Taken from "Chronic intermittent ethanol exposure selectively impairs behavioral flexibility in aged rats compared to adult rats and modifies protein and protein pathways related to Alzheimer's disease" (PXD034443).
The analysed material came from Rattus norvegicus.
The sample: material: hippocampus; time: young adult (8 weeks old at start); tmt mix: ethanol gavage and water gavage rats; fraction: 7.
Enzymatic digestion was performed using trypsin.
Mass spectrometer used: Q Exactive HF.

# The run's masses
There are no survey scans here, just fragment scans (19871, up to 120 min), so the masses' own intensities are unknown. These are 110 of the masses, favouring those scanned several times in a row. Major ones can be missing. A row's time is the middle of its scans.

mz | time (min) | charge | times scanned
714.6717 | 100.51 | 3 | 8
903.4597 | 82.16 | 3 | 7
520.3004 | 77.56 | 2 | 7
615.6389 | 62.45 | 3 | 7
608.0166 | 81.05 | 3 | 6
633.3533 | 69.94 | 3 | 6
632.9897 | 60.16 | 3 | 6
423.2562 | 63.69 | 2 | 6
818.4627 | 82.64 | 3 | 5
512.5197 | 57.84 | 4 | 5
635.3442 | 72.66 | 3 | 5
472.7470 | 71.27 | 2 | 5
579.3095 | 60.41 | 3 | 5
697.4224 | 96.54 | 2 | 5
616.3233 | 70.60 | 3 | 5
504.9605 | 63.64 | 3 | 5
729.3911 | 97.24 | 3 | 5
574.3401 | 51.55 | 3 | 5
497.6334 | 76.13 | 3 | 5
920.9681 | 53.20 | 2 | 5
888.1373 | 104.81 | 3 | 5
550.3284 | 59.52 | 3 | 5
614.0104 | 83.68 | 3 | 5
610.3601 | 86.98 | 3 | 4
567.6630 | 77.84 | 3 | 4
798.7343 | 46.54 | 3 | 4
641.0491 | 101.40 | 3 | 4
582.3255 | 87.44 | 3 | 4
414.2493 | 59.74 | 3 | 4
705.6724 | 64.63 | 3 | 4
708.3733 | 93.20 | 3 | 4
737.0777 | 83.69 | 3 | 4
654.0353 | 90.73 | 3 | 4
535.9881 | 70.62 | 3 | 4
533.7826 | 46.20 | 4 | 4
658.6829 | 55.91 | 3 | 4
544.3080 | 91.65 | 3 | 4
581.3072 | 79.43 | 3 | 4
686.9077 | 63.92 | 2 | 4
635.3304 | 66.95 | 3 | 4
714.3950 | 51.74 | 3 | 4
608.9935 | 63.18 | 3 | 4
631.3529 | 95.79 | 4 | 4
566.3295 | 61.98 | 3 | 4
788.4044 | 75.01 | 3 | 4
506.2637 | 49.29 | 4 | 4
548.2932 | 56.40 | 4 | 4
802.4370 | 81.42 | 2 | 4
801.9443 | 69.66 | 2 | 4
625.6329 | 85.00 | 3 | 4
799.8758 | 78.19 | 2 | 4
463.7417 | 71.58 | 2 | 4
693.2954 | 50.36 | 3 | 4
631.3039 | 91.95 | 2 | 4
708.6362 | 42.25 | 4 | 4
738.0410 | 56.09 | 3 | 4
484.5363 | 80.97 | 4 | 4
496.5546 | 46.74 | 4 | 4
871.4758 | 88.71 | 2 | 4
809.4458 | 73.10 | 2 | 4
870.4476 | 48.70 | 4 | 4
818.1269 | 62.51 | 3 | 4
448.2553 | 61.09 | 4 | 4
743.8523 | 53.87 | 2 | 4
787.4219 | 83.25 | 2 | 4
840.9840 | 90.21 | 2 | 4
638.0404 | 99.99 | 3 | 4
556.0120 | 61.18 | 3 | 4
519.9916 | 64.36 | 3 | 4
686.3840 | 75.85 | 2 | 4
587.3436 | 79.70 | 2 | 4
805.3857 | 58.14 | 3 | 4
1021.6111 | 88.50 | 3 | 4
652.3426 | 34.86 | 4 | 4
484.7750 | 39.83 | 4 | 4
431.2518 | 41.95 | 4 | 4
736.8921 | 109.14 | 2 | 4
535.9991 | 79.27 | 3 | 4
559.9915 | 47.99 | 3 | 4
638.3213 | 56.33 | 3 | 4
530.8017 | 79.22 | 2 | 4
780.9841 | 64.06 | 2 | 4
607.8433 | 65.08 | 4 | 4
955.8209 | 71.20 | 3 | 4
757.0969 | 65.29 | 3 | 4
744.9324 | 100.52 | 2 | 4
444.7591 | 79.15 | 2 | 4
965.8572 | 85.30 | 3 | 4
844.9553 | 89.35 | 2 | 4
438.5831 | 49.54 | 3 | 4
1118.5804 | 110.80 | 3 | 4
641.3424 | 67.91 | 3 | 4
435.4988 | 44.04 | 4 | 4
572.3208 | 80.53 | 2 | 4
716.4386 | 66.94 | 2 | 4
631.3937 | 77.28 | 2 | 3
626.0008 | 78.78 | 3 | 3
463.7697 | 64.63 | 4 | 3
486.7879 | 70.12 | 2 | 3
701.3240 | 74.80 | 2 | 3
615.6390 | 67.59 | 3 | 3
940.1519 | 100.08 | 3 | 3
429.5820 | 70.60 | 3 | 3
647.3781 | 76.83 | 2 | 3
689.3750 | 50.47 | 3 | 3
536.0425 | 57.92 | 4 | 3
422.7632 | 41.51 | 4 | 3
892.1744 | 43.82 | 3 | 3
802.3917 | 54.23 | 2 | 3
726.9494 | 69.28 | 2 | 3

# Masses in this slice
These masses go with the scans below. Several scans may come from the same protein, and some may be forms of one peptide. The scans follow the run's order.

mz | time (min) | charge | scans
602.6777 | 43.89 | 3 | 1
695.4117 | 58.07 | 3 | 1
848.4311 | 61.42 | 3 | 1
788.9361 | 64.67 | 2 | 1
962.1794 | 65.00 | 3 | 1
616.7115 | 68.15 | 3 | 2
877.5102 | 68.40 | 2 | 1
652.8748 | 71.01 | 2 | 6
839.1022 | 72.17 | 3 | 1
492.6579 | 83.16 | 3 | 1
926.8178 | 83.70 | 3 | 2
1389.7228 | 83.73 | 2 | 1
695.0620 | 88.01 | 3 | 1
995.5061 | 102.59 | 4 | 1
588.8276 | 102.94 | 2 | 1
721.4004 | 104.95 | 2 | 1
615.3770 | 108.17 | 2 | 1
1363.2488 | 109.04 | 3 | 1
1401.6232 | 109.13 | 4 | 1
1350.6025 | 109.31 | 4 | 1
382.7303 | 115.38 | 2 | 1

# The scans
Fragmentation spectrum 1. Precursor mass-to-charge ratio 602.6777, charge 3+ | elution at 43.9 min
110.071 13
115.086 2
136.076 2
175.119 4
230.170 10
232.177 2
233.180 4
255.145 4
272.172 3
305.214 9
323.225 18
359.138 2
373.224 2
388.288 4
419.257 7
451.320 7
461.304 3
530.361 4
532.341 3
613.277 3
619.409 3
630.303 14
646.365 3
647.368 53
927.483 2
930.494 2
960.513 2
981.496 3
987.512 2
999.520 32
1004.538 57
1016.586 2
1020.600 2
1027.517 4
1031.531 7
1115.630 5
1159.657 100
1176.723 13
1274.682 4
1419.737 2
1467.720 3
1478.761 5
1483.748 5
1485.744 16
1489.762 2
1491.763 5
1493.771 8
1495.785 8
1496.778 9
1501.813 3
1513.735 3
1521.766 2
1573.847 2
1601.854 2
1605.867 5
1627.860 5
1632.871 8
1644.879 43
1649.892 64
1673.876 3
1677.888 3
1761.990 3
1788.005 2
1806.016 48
Identified fragments: y_1 +R (175.12); y_2 +P (272.17); y_5 +PC(+57.02)T (630.30); y_7 +PK(+304.21) (1159.66); y_8 +D (1274.68); b_1 +(+304.21)-N (419.26); b_2 +I (532.34); b_3 +D (647.37); b_5 +PK(+304.21) (1176.72); y_2-17 (255.15); y_5-17 (613.28); prec (1806.02); int(PC(+57.02)T) (359.14); tag ion (305.21)
ID: (+304.21)-NIDPK(+304.21)PC(+57.02)TPR [confident, 99%]

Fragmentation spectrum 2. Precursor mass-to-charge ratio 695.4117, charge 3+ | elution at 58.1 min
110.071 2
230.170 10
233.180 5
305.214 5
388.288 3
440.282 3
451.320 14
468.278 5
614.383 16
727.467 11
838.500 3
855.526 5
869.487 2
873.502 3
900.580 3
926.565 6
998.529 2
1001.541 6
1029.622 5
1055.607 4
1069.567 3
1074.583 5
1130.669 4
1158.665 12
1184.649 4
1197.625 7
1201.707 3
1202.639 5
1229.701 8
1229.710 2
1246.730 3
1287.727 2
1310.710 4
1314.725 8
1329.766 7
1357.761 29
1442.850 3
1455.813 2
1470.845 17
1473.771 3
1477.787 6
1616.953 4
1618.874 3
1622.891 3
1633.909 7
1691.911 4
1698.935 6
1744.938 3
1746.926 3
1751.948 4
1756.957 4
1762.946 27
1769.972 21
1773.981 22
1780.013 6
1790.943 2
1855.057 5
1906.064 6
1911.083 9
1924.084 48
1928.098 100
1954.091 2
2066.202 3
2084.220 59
Identified fragments: y_1 +K(+304.21) (451.32); y_2 +Y (614.38); y_3 +L (727.47); y_4 +Q (855.53); y_5 +A (926.57); y_6 +E (1055.61); y_7 +E (1184.65); y_8 +K(+304.21) (1616.95); b_1 +(+304.21)-Y (468.28); b_2 +K(+304.21) (900.58); b_3 +E (1029.62); b_4 +E (1158.67); b_5 +A (1229.70); b_6 +Q (1357.76); b_7 +L (1470.85); b_8 +Y (1633.91); y_4-17 (838.50); a_1 (440.28); a_4 (1130.67); a_5 (1201.71); a_6 (1329.77); a_7 (1442.85); prec (2084.22); tag ion (305.21)
ID: (+304.21)-YK(+304.21)EEAQLYK(+304.21) [confident, 99%]

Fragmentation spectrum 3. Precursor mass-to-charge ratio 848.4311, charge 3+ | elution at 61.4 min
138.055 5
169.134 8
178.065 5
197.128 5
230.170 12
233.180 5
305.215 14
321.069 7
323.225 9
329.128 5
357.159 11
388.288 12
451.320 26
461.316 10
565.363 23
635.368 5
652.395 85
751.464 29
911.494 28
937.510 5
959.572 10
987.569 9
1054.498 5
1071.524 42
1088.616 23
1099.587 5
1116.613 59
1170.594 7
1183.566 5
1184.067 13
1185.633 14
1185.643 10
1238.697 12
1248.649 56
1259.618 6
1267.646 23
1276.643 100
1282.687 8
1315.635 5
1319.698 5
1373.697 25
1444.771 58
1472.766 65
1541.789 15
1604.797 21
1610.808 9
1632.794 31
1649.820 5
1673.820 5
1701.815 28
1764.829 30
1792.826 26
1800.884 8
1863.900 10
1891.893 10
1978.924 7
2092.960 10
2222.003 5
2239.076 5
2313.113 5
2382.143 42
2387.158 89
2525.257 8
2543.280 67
Identified fragments: y_1 +K(+304.21) (451.32); y_2 +N (565.36); y_3 +S (652.40); y_4 +V (751.46); y_5 +C(+57.02) (911.49); y_6 +C(+57.02) (1071.52); y_7 +V (1170.59); y_8 +P (1267.65); b_1 +(+304.21)-R (461.32); b_6 (987.57); b_7 +E (1116.61); b_8 +C(+57.02) (1276.64); b_9 +P (1373.70); b_10 +V (1472.77); b_11 +C(+57.02) (1632.79); b_12 +C(+57.02) (1792.83); b_13 +V (1891.89); b_14 +S (1978.92); b_15 +N (2092.96); y_3-17 (635.37); y_6-17 (1054.50); b_7-17 (1099.59); b_8-17 (1259.62); a_6 (959.57); a_7 (1088.62); a_8 (1248.65); a_10 (1444.77); a_11 (1604.80); a_12 (1764.83); a_13 (1863.90); prec (2543.28); int(PV-28) (169.13); int(PV) (197.13); int(C(+57.02)C(+57.02)) (321.07); int(C(+57.02)PV) (357.16); tag ion (305.22)
ID: (+304.21)-RPVGSWEC(+57.02)PVC(+57.02)C(+57.02)VSNK(+304.21) [confident, 99%]

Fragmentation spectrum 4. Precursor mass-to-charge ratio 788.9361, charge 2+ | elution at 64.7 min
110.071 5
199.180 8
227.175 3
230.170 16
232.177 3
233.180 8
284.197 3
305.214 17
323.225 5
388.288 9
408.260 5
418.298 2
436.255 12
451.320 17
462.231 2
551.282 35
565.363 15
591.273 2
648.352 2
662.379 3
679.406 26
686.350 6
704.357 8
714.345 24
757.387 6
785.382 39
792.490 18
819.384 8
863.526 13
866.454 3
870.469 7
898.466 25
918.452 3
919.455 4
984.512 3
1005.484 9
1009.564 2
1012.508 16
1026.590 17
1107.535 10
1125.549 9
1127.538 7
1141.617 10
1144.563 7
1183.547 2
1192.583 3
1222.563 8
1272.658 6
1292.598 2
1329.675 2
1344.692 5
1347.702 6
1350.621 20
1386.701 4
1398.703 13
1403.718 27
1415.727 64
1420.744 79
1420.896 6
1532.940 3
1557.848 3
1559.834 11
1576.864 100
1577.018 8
Identified fragments: y_1 +K(+304.21) (451.32); y_2 +N (565.36); y_3 +N (679.41); y_4 +L (792.49); y_5 +A (863.53); y_6 +Y (1026.59); y_7 +D (1141.62); b_1 +(+304.21)-M (436.26); b_2 +D (551.28); b_3 +Y (714.35); b_4 +A (785.38); b_5 +L (898.47); b_6 +N (1012.51); y_3-17 (662.38); y_6-17 (1009.56); a_1 (408.26); a_3 (686.35); a_4 (757.39); a_5 (870.47); a_6 (984.51); prec (1576.86); int(YALN) (462.23); tag ion (305.21)
ID: (+304.21)-MDYALNNK(+304.21) [confident, 99%]

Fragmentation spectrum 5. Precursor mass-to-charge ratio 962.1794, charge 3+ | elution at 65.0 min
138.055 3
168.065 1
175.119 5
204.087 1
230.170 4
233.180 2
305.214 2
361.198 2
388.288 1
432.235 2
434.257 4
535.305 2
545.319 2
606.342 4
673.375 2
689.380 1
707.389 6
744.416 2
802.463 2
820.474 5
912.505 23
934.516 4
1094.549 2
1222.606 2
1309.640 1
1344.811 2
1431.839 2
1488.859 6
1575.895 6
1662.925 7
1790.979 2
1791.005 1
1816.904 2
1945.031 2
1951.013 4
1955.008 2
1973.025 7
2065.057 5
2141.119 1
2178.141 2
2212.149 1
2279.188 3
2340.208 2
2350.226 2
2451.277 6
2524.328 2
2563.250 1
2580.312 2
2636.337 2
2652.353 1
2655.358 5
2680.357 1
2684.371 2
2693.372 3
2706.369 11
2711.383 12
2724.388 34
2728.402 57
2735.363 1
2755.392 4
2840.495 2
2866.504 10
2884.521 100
Identified fragments: y_1 +R (175.12); y_2 +W (361.20); y_3 +A (432.24); y_4 +L (545.32); y_5 +Q (673.38); y_6 +A (744.42); y_8 +PA (912.51); y_9 +K(+304.21) (1344.81); y_10 +S (1431.84); y_11 +G (1488.86); y_12 +S (1575.90); y_13 +S (1662.93); y_14 +Q (1790.98); y_15 +C(+57.02) (1951.01); y_16 +N (2065.06); y_17 +L (2178.14); y_18 +T (2279.19); y_19 +A (2350.23); y_20 +T (2451.28); b_1 +(+304.21)-E (434.26); b_2 +T (535.31); b_3 +A (606.34); b_4 +T (707.39); b_5 +L (820.47); b_6 +N (934.52); b_7 +C(+57.02) (1094.55); b_8 +Q (1222.61); b_9 +S (1309.64); b_13 (1973.03); b_15 +PA (2141.12); b_16 +A (2212.15); b_17 +Q (2340.21); b_19 +LA (2524.33); b_4-18 (689.38); b_5-18 (802.46); b_13-18 (1955.01); b_20-17 (2693.37); a_13 (1945.03); prec (2884.52); tag ion (305.21)
ID: (+304.21)-ETATLNC(+57.02)QSSGSK(+304.21)PAAQLAWR [confident, 99%]

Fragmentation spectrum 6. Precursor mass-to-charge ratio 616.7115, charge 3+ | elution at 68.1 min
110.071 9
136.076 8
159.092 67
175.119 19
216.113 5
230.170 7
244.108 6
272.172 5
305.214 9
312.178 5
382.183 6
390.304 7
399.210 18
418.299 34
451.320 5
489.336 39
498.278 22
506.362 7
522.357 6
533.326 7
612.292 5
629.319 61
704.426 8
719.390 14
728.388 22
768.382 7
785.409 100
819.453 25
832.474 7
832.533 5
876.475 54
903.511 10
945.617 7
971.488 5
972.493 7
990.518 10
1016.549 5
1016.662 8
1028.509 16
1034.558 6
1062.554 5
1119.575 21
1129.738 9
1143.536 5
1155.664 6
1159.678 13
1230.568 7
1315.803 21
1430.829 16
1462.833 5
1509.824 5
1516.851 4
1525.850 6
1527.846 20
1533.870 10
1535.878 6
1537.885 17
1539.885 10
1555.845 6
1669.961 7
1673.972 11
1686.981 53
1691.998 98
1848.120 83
Identified fragments: y_1 +R (175.12); y_2 +P (272.17); y_4 +QK(+304.21) (832.53); y_5 +I (945.62); y_6 +A (1016.66); y_7 +L (1129.74); y_9 +GE (1315.80); y_10 +D (1430.83); b_1 +(+304.21)-L (418.30); b_2 +D (533.33); b_4 +GE (719.39); b_5 +L (832.47); b_6 +A (903.51); a_1 (390.30); prec (1848.12); tag ion (305.21)
ID: (+304.21)-LDGELAIQK(+304.21)PR [confident, 99%]

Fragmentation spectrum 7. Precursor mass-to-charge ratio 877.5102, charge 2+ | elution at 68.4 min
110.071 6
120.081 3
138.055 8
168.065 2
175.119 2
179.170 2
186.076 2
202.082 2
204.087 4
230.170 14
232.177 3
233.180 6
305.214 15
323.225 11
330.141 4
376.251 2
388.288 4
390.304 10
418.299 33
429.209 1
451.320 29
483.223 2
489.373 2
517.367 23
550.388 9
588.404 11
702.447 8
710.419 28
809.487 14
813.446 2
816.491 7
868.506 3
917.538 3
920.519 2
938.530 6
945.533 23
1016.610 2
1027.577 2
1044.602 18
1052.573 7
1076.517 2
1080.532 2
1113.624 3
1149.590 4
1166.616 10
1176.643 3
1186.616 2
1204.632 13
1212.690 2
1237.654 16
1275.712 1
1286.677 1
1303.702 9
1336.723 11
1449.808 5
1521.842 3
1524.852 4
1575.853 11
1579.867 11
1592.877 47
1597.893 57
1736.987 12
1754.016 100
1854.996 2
Identified fragments: y_1 +K(+304.21) (451.32); y_2 +V (550.39); y_3 +C(+57.02) (710.42); y_4 +V (809.49); y_5 +E (938.53); y_6 +N (1052.57); y_7 +N (1166.62); y_8 +A (1237.65); y_9 +V (1336.72); b_1 +(+304.21)-L (418.30); b_2 +V (517.37); b_3 +A (588.40); b_4 +N (702.45); b_5 +N (816.49); b_6 +E (945.53); b_7 +V (1044.60); b_8 +C(+57.02) (1204.63); b_9 +V (1303.70); y_5-18 (920.52); y_7-17 (1149.59); b_7-17 (1027.58); b_8-18 (1186.62); b_9-17 (1286.68); a_1 (390.30); a_2 (489.37); a_6 (917.54); a_7 (1016.61); a_8 (1176.64); a_9 (1275.71); prec-18(2+) (868.51); prec (1754.02); tag ion (305.21)
ID: (+304.21)-LVANNEVC(+57.02)VK(+304.21) [confident, 99%]

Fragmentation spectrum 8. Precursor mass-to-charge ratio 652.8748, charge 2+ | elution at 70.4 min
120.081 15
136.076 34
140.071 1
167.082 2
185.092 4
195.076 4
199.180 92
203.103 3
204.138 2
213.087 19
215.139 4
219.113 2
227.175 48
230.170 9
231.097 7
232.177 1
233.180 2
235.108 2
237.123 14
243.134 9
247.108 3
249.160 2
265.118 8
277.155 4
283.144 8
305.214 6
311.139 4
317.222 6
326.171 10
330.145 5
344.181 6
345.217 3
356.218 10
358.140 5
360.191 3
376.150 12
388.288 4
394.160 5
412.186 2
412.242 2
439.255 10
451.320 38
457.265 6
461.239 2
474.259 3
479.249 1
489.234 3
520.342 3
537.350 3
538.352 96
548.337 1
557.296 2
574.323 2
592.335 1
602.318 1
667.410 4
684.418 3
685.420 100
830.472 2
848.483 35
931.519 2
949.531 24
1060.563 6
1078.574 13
Identified fragments: y_1 +K(+304.21) (451.32); y_2 +S (538.35); y_3 +F (685.42); y_4 +Y (848.48); y_5 +T (949.53); y_6 +E (1078.57); b_2 +LI (227.18); b_3 +E (356.22); b_4 +T (457.27); y_2-18 (520.34); y_3-18 (667.41); y_4-18 (830.47); y_5-18 (931.52); y_6-18 (1060.56); b_4-18 (439.26); b_5-18 (602.32); a_2 (199.18); int(ET-28) (203.10); int(ET-18) (213.09); int(IE-28) (215.14); int(ET) (231.10); int(FS) (235.11); int(TY-28) (237.12); int(IE) (243.13); int(TY-18) (247.11); int(TY) (265.12); int(YF-28) (283.14); int(YF) (311.14); int(IET-18) (326.17); int(IET) (344.18); int(ETY-18) (376.15); int(ETY) (394.16); int(TYF) (412.19); F immonium (120.08); Y immonium (136.08); tag ion (305.21)
ID: LIETYFSK(+304.21) [confident, 99%]

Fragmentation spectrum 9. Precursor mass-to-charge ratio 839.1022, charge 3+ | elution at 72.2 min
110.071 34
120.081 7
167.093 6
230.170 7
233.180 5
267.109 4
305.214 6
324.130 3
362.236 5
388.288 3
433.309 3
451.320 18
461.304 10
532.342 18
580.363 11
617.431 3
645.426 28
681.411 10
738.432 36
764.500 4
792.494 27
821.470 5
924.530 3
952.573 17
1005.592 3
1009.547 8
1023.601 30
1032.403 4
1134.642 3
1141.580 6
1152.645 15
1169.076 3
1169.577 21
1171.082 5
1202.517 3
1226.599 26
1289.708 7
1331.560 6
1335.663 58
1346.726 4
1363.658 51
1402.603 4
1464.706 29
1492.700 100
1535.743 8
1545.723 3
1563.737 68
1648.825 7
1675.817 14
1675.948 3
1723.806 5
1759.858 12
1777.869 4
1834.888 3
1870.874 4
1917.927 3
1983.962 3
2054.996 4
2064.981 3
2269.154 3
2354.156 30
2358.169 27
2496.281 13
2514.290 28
Identified fragments: y_1 +K(+304.21) (451.32); y_2 +E (580.36); y_3 +T (681.41); y_4 +G (738.43); y_7 +ALT (1023.60); y_8 +E (1152.65); y_9 +H (1289.71); y_10 +G (1346.73); y_13 +C(+57.02)GC(+57.02) (1723.81); y_14 +F (1870.87); y_15 +L (1983.96); y_16 +A (2055.00); b_1 +(+304.21)-G (362.24); b_2 +V (461.30); b_3 +A (532.34); b_4 +L (645.43); b_5 +F (792.49); b_7 +C(+57.02)G (1009.55); b_8 +C(+57.02) (1169.58); b_9 +G (1226.60); b_10 +H (1363.66); b_11 +E (1492.70); b_12 +A (1563.74); b_14 +LT (1777.87); b_15 +G (1834.89); b_17 +TE (2064.98); y_5-18 (821.47); y_7-18 (1005.59); y_8-18 (1134.64); b_12-18 (1545.72); b_14-18 (1759.86); b_16-18 (1917.93); a_2 (433.31); a_4 (617.43); a_5 (764.50); a_8 (1141.58); a_10 (1335.66); a_11 (1464.71); a_12 (1535.74); int(HE) (267.11); int(GHE) (324.13); H immonium (110.07); F immonium (120.08); tag ion (305.21)
ID: (+304.21)-GVALFC(+57.02)GC(+57.02)GHEALTGTEK(+304.21) [confident, 99%]

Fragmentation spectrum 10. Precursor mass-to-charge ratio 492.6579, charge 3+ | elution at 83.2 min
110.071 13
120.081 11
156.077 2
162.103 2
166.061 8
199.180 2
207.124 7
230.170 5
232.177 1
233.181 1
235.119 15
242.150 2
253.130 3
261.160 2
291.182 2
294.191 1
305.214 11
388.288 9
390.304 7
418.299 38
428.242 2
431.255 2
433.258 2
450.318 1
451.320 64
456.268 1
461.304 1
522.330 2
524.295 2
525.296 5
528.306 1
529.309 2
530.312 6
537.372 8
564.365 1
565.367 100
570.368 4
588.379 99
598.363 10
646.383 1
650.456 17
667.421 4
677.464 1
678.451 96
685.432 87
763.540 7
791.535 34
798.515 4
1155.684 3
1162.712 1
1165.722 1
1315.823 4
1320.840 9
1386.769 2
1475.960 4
Identified fragments: y_1 +K(+304.21) (451.32); y_2 +H (588.38); y_3 +P (685.43); y_4 +L (798.52); b_1 +(+304.21)-L (418.30); b_2 +F (565.37); b_3 +L (678.45); b_4 +L (791.54); y_2-18 (570.37); y_3-18 (667.42); a_1 (390.30); a_2 (537.37); a_3 (650.46); a_4 (763.54); prec (1475.96); int(PH-28) (207.12); int(PH) (235.12); int(FL) (261.16); H immonium (110.07); F immonium (120.08); tag ion (305.21)
ID: (+304.21)-LFLLPHK(+304.21) [confident, 99%]

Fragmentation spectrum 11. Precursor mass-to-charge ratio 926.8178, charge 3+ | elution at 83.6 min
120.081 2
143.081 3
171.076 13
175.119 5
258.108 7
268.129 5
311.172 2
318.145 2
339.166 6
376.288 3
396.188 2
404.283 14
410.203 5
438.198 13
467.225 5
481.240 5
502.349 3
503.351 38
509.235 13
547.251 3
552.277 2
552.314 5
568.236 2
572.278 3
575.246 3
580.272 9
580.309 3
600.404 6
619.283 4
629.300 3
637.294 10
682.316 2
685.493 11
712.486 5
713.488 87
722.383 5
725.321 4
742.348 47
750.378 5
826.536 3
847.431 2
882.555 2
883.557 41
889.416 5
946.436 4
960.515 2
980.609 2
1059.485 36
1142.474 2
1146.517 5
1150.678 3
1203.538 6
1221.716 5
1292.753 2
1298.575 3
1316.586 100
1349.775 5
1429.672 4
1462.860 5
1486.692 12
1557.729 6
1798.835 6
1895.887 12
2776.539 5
Identified fragments: y_1 +R (175.12); y_5 (572.28); y_6 +G (629.30); y_7 +P(+15.99) (742.35); y_8 +F (889.42); y_9 +G (946.44); y_10 +P(+15.99) (1059.49); y_11 +S (1146.52); y_12 +G (1203.54); y_13 +P(+15.99) (1316.59); y_14 +L (1429.67); y_15 +G (1486.69); y_16 +A (1557.73); y_19 +P(+15.99)GA (1798.84); y_20 +P (1895.89); b_1 +(+304.21)-V (404.28); b_2 +V (503.35); b_3 +P (600.40); b_4 +L (713.49); b_5 +P(+15.99) (826.54); b_6 +G (883.56); b_7 +P (980.61); b_9 +P(+15.99)G (1150.68); b_10 +A (1221.72); b_11 +A (1292.75); b_12 +G (1349.78); b_13 +L (1462.86); y_7-17 (725.32); y_13-18 (1298.58); a_1 (376.29); a_4 (685.49); int(AA) (143.08); int(P(+15.99)G) (171.08); int(P(+15.99)GS) (258.11); int(P(+15.99)GP) (268.13); int(P(+15.99)GF) (318.15); int(PP(+15.99)GA) (339.17); int(P(+15.99)GPQ) (396.19); int(PP(+15.99)GAA) (410.20); int(P(+15.99)GPP(+15.99)G) (438.20); int(PP(+15.99)GAAG) (467.23); int(P(+15.99)GPP(+15.99)GA) (509.24); int(P(+15.99)GPQGD) (568.24); int(P(+15.99)GSP(+15.99)GF) (575.25); F immonium (120.08)
ID: (+304.21)-VVPLP(+15.99)GPP(+15.99)GAAGLP(+15.99)GSP(+15.99)GFP(+15.99)GPQGDR [leaning, 75%]

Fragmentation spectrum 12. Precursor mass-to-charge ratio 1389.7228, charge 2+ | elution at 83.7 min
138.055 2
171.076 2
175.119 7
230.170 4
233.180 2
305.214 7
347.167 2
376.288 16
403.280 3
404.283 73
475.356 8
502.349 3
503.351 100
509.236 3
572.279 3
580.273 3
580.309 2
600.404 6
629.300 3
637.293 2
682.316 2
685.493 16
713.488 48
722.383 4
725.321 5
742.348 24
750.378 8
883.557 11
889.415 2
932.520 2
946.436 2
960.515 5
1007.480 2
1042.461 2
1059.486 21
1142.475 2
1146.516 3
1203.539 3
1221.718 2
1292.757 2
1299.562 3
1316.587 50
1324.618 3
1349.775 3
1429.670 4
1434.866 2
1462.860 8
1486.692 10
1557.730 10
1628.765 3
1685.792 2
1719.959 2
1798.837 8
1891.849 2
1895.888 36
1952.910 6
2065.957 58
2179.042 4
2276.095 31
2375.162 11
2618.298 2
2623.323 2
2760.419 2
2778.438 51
Identified fragments: y_1 +R (175.12); y_3 +GD (347.17); y_5 +PQ (572.28); y_6 +G (629.30); y_7 +P(+15.99) (742.35); y_8 +F (889.42); y_9 +G (946.44); y_10 +P(+15.99) (1059.49); y_11 +S (1146.52); y_12 +G (1203.54); y_13 +P(+15.99) (1316.59); y_14 +L (1429.67); y_15 +G (1486.69); y_16 +A (1557.73); y_17 +A (1628.77); y_18 +G (1685.79); y_19 +P(+15.99) (1798.84); y_20 +P (1895.89); y_21 +G (1952.91); y_22 +P(+15.99) (2065.96); y_23 +L (2179.04); y_24 +P (2276.10); y_25 +V (2375.16); b_1 +(+304.21)-V (404.28); b_2 +V (503.35); b_3 +P (600.40); b_4 +L (713.49); b_6 +P(+15.99)G (883.56); b_10 (1221.72); b_11 +A (1292.76); b_12 +G (1349.78); b_13 +L (1462.86); b_16 +P(+15.99)GS (1719.96); y_7-17 (725.32); y_10-17 (1042.46); y_13-17 (1299.56); a_1 (376.29); a_2 (475.36); a_4 (685.49); a_13 (1434.87); prec (2778.44); int(P(+15.99)G) (171.08); int(P(+15.99)GPP(+15.99)GA) (509.24); tag ion (305.21)
ID: (+304.21)-VVPLP(+15.99)GPP(+15.99)GAAGLP(+15.99)GSP(+15.99)GFP(+15.99)GPQGDR [fairly confident, 90%]

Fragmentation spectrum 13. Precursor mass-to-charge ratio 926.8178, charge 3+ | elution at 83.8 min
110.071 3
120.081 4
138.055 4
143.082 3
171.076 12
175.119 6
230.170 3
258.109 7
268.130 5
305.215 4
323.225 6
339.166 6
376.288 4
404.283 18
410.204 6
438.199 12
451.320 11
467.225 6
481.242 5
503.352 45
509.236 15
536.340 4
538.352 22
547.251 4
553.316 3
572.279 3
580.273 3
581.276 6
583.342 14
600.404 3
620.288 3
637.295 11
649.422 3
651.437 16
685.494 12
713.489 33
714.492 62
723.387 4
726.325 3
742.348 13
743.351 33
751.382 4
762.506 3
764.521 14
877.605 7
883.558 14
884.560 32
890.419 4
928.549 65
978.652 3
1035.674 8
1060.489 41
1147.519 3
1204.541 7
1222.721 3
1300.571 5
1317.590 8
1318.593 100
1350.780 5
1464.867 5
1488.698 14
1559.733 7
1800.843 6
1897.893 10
Identified fragments: y_1 +R (175.12); y_5 (572.28); y_7 +P(+15.99)G (742.35); b_1 +(+304.21)-V (404.28); b_2 +V (503.35); b_3 +P (600.40); b_4 +L (713.49); b_6 +P(+15.99)G (883.56); a_1 (376.29); a_4 (685.49); F immonium (120.08); tag ion (305.22)
ID: (+304.21)-VVPLP(+15.99)GPP(+15.99)GAAGLP(+15.99)GSP(+15.99)GFP(+15.99)GPQGDR [doubtful, 15%]; alternatively (+304.21)-VVPLP(+15.99)GP(+15.99)P(+15.99)GAAGLP(+15.99)GSPGFP(+15.99)GPQGDR [doubtful, 10%]; alternatively (+304.21)-VVPLP(+15.99)GP(+15.99)P(+15.99)GAAGLPGSP(+15.99)GFP(+15.99)GPQGDR [doubtful, 10%]

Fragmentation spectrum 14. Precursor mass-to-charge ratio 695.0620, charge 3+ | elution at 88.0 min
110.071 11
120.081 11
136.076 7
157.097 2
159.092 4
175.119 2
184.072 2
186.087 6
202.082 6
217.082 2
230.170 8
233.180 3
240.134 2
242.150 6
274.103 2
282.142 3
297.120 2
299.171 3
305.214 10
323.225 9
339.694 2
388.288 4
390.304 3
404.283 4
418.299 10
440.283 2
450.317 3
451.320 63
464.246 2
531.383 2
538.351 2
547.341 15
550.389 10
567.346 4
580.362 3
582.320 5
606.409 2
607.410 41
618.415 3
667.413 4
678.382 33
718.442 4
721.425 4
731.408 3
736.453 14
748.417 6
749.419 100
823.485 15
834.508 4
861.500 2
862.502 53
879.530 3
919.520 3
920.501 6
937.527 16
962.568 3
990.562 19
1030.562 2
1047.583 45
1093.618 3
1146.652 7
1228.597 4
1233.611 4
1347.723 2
Identified fragments: y_1 +K(+304.21) (451.32); y_2 +V (550.39); y_3 +G (607.41); y_4 +E (736.45); y_5 +S (823.49); y_6 +N (937.53); y_8 +GV (1093.62); b_1 +(+304.21)-L (418.30); b_2 +E (547.34); b_3 +M (678.38); b_4 +A (749.42); b_5 +L (862.50); b_6 +Q (990.56); b_7 +G (1047.58); b_8 +V (1146.65); b_10 +NS (1347.72); y_4-18 (718.44); y_6-18 (919.52); y_6-17 (920.50); b_4-18 (731.41); b_7-17 (1030.56); a_1 (390.30); a_4 (721.43); a_5 (834.51); a_6 (962.57); int(GV) (157.10); int(NS-18) (184.07); int(QG) (186.09); int(NS) (202.08); int(SE) (217.08); int(LQ) (242.15); int(SEG) (274.10); int(LQG) (299.17); tag ion (305.21)
ID: (+304.21)-LEMALQGVNSEGVK(+304.21) [confident, 99%]

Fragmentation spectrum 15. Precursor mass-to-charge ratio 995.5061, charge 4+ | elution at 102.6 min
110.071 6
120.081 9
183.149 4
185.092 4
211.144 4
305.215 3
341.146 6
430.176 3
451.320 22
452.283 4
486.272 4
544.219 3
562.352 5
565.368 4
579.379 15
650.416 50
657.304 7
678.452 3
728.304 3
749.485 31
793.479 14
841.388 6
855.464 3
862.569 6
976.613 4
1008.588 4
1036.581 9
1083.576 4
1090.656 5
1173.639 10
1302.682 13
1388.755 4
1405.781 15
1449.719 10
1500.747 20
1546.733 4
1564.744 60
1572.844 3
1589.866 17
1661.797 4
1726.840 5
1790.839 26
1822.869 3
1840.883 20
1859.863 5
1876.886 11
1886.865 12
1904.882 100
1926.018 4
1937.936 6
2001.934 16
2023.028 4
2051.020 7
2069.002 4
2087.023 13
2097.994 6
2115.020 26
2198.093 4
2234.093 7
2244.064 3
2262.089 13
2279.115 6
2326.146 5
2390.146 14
Identified fragments: y_1 +K(+304.21) (451.32); y_2 +Q (579.38); y_3 +A (650.42); y_4 +V (749.49); y_5 +L (862.57); y_6 +N (976.61); y_7 +N (1090.66); y_10 +PSM (1405.78); y_12 +PS (1589.87); b_1 +(+304.21)-F (452.28); b_2 +I (565.37); b_3 +L (678.45); b_4 +D (793.48); b_6 +GW (1036.58); b_7 +H (1173.64); b_8 +E (1302.68); b_9 +M(+15.99) (1449.72); b_10 +D (1564.74); b_11 +P (1661.80); b_12 +E (1790.84); b_13 +N (1904.88); b_14 +P (2001.93); b_15 +L (2115.02); b_16 +F (2262.09); b_17 +Q (2390.15); y_2-17 (562.35); y_10-17 (1388.76); y_12-17 (1572.84); b_10-64 (1500.75); b_10-18 (1546.73); b_12-64 (1726.84); b_13-64 (1840.88); b_13-18 (1886.87); b_14-64 (1937.94); b_15-64 (2051.02); b_15-17 (2097.99); b_16-64 (2198.09); b_16-18 (2244.06); b_17-64 (2326.15); a_6 (1008.59); a_13 (1876.89); a_15 (2087.02); a_16 (2234.09); int(PL-28) (183.15); int(PS) (185.09); int(PL) (211.14); int(PEN) (341.15); int(PSMN) (430.18); int(PLFQ) (486.27); int(PSMNN) (544.22); int(PSMNNL) (657.30); H immonium (110.07); F immonium (120.08); tag ion (305.22)
ID: (+304.21)-FILDGWHEM(+15.99)DPENPLFQPSPSMNNLVAQK(+304.21) [confident, 99%]

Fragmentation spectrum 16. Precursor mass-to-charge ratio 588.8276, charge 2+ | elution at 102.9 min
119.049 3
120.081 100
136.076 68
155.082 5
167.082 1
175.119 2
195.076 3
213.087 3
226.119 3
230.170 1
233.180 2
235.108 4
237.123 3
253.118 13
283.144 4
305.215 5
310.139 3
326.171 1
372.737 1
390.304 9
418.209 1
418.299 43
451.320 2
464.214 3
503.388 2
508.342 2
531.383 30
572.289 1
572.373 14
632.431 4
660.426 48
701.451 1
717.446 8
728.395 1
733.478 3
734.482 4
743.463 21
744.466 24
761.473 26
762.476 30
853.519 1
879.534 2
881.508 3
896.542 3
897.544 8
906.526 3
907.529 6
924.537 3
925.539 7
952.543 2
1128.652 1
Identified fragments: y_2 +FS (253.12); b_1 +(+304.21)-L (418.30); b_2 +I (531.38); b_3 +E (660.43); b_4 +T (761.47); b_5 +Y (924.54); y_2-18 (235.11); b_4-18 (743.46); b_5-18 (906.53); a_1 (390.30); a_2 (503.39); a_3 (632.43); a_4 (733.48); a_5 (896.54); F immonium (120.08); Y immonium (136.08); tag ion (305.22)
ID: (+304.21)-LIETYFS [fairly confident, 95%]

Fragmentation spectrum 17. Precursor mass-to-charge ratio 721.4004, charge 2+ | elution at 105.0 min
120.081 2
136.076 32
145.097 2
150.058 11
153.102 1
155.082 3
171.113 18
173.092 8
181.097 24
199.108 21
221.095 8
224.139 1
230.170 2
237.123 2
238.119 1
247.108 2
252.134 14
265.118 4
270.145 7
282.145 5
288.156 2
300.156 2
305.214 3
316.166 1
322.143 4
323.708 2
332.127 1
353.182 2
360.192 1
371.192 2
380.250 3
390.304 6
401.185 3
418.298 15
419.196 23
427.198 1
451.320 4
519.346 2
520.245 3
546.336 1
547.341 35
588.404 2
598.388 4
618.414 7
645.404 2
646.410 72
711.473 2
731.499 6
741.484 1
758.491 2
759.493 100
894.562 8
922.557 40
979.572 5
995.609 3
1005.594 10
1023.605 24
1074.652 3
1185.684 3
Identified fragments: y_1 +M (150.06); y_2 +A (221.10); y_3 +T (322.14); y_4 +P (419.20); y_5 +T (520.25); b_1 +(+304.21)-I (418.30); b_2 +E (547.34); b_3 +V (646.41); b_4 +L (759.49); b_5 +Y (922.56); b_6 +T (1023.61); y_4-18 (401.19); b_4-18 (741.48); b_6-18 (1005.59); a_1 (390.30); a_2 (519.35); a_3 (618.41); a_4 (731.50); a_5 (894.56); a_6 (995.61); int(TA-28) (145.10); int(TA-18) (155.08); int(TP-28) (171.11); int(TA) (173.09); int(TP-18) (181.10); int(TP) (199.11); int(YT-28) (237.12); int(YT-18) (247.11); int(PTA-18) (252.13); int(YT) (265.12); int(PTA) (270.15); int(TPT-18) (282.15); int(TPT) (300.16); int(TPTA) (371.19); Y immonium (136.08); tag ion (305.21)
ID: (+304.21)-IEVLYTPTAM [confident, 99%]

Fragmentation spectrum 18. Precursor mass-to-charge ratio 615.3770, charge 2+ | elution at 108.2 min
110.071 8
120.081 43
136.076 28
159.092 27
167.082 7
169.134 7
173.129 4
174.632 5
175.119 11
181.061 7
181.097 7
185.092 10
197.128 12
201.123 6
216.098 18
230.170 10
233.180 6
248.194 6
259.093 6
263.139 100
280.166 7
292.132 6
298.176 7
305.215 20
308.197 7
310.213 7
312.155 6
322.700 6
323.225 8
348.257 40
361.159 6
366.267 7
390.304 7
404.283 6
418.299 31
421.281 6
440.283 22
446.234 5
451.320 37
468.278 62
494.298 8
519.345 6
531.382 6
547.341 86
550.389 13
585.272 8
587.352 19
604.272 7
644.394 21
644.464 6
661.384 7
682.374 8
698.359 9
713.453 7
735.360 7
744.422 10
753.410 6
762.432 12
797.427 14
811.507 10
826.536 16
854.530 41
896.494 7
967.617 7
Identified fragments: y_2 +PF (263.14); b_1 +(+304.21)-L (418.30); b_2 +E (547.34); b_3 +P (644.39); b_5 +PL (854.53); b_6 +I (967.62); a_1 (390.30); a_2 (519.35); a_5 (826.54); int(PPL) (308.20); int(PPLI) (421.28); F immonium (120.08); tag ion (305.22)
ID: (+304.21)-LEPPLIPF [fairly confident, 95%]

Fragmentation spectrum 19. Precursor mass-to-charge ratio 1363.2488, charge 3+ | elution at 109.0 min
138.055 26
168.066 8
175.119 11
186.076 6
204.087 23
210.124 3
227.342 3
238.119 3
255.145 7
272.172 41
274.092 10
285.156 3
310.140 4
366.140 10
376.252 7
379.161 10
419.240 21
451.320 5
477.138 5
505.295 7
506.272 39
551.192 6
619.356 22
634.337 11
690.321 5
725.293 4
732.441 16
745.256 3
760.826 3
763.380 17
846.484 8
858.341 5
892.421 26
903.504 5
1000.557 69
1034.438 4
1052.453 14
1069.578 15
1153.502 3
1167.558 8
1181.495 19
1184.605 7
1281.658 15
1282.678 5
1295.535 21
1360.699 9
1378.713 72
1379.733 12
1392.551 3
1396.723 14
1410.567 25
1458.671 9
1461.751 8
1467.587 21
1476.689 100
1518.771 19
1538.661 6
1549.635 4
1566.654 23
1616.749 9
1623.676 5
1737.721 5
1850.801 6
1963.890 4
Identified fragments: nothing assigned
ID: unknown

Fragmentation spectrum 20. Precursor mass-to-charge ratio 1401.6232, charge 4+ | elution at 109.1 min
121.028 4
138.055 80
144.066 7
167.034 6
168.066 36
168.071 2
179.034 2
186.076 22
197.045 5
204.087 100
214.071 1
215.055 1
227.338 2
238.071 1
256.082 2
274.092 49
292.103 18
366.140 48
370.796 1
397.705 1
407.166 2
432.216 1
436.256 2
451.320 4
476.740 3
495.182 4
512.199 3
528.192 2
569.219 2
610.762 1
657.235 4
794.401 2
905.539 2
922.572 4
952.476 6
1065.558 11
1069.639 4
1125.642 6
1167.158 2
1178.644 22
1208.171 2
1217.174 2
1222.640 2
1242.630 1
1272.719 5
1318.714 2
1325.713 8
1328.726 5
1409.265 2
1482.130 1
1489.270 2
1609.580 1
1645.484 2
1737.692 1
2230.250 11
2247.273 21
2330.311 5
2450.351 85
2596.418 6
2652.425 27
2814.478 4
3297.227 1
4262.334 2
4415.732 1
Identified fragments: y_1 +K(+304.21) (451.32); y_5 (922.57); y_6 +F (1069.64); b_1 +(+304.21)-M (436.26); b_4 +TQE (794.40); b_6 +SA (952.48); b_7 +L (1065.56); b_8 +I (1178.64); b_9 +F (1325.71); y_5-17 (905.54); HexNAc fragment oxonium (138.06); HexNAc fragment oxonium (144.07); HexNAc-2H2O oxonium (168.07); HexNAc-H2O oxonium (186.08); HexNAc oxonium (204.09); NeuAc-H2O oxonium (274.09); NeuAc oxonium (292.10); HexHexNAc oxonium (366.14); HexHexNAcFuc oxonium (512.20); Hex2HexNAc oxonium (528.19); HexHexNAcNeuAc oxonium (657.24); Y4(2+) (1489.27); Y0 (2247.27); Y1 (2450.35); Y1+Fuc (2596.42)
ID: (+304.21)-MTQESALIFPFLNK(+304.21) carrying about 3356 Da of N-glycan of unsettled composition [fairly confident, 90%]

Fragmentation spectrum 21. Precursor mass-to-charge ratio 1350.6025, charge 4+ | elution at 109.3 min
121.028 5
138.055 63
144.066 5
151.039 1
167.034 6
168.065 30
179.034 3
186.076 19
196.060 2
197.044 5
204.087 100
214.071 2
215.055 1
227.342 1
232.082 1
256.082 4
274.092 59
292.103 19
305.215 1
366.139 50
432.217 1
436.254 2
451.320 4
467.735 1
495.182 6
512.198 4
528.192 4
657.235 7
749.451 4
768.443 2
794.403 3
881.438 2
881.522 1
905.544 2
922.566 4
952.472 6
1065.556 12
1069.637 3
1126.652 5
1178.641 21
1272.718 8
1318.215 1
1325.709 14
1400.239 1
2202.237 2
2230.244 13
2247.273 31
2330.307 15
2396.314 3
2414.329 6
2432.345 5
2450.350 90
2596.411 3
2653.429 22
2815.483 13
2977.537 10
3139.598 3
Identified fragments: y_1 +K(+304.21) (451.32); y_5 (922.57); y_6 +F (1069.64); b_1 +(+304.21)-M (436.25); b_4 +TQE (794.40); b_5 +S (881.44); b_6 +A (952.47); b_7 +L (1065.56); b_8 +I (1178.64); b_9 +F (1325.71); y_5-17 (905.54); HexNAc fragment oxonium (138.06); HexNAc fragment oxonium (144.07); HexNAc-2H2O oxonium (168.07); HexNAc-H2O oxonium (186.08); HexNAc oxonium (204.09); NeuAc-H2O oxonium (274.09); NeuAc oxonium (292.10); HexHexNAc oxonium (366.14); Hex2HexNAc oxonium (528.19); HexHexNAcNeuAc oxonium (657.24); Y0 (2247.27); Y1 (2450.35); Y2 (2653.43); Y3 (2815.48); Y4 (2977.54); Y5 (3139.60); tag ion (305.22)
ID: (+304.21)-MTQESALIFPFLNK(+304.21) plus an N-glycan near 3152 Da; its composition is open [fairly confident, 90%]

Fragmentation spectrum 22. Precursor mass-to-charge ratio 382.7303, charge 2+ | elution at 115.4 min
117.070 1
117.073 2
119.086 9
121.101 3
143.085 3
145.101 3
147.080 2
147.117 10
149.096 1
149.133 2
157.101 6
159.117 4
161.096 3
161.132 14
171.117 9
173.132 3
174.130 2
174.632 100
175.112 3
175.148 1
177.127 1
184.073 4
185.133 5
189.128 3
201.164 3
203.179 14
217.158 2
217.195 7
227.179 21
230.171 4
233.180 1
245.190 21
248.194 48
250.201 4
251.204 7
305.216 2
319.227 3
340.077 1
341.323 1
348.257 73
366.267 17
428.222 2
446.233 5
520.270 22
Identified fragments: nothing assigned
ID: no reliable match

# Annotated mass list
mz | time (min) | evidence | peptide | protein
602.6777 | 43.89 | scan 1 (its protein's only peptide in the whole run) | (+304.21)-NIDPK(+304.21)PC(+57.02)TPR | Dazap1 (rests on one peptide)
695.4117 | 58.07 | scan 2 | (+304.21)-YK(+304.21)EEAQLYK(+304.21) | Exoc3
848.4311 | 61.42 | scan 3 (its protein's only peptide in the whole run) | (+304.21)-RPVGSWEC(+57.02)PVC(+57.02)C(+57.02)VSNK(+304.21) | Nup153 (rests on one peptide)
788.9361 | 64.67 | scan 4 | (+304.21)-MDYALNNK(+304.21) | Rapgef4
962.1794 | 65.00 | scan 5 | (+304.21)-ETATLNC(+57.02)QSSGSK(+304.21)PAAQLAWR | Cadm3
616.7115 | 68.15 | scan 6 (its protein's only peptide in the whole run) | (+304.21)-LDGELAIQK(+304.21)PR | Ehbp1 (rests on one peptide)
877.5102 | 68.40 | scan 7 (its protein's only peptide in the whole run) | (+304.21)-LVANNEVC(+57.02)VK(+304.21) | Klhl11 (rests on one peptide)
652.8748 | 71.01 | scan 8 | LIETYFSK(+304.21) | Plp1
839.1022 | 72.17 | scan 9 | (+304.21)-GVALFC(+57.02)GC(+57.02)GHEALTGTEK(+304.21) | Plp1
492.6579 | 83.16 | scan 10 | (+304.21)-LFLLPHK(+304.21) | Ssrp1
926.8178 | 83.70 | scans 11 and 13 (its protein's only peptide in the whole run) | (+304.21)-VVPLP(+15.99)GPP(+15.99)GAAGLP(+15.99)GSP(+15.99)GFP(+15.99)GPQGDR (uncertain) | Col4a1, if the peptide is right (rests on one peptide)
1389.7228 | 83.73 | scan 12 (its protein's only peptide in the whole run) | (+304.21)-VVPLP(+15.99)GPP(+15.99)GAAGLP(+15.99)GSP(+15.99)GFP(+15.99)GPQGDR | Col4a1 (rests on one peptide)
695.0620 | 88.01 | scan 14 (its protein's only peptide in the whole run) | (+304.21)-LEMALQGVNSEGVK(+304.21) | Accs (rests on one peptide)
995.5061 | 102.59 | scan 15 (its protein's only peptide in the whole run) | (+304.21)-FILDGWHEM(+15.99)DPENPLFQPSPSMNNLVAQK(+304.21) | Hadh (rests on one peptide)
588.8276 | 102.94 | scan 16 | (+304.21)-LIETYFS | Plp1
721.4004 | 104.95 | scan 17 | (+304.21)-IEVLYTPTAM | Cadm3
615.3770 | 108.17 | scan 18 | (+304.21)-LEPPLIPF | Rapgef4
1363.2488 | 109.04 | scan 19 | unknown | -
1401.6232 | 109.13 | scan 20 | (+304.21)-MTQESALIFPFLNK(+304.21) plus an N-glycan near 3356 Da; its composition is open | Cadm3
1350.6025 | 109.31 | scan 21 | (+304.21)-MTQESALIFPFLNK(+304.21) carrying about 3152 Da of N-glycan of unsettled composition | Cadm3
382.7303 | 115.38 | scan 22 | unknown | -

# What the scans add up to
- Scans 4 and 18: 2 peptides of Rap guanine nucleotide exchange factor 4 (Rapgef4, D3KR63). These scans cover residues 567-574 and 916-923 of its 1011 residues.
- Scans 5, 17, 20 and 21: 3 peptides of Cell adhesion molecule 3 (Cadm3, Q1WIM3). These scans cover residues 144-164, 225-234 and 276-289 of its 396 residues.
- Scans 8, 9 and 16: 3 peptides of Myelin proteolipid protein (Plp1, P60203). These scans cover residues 28-53 of its 277 residues.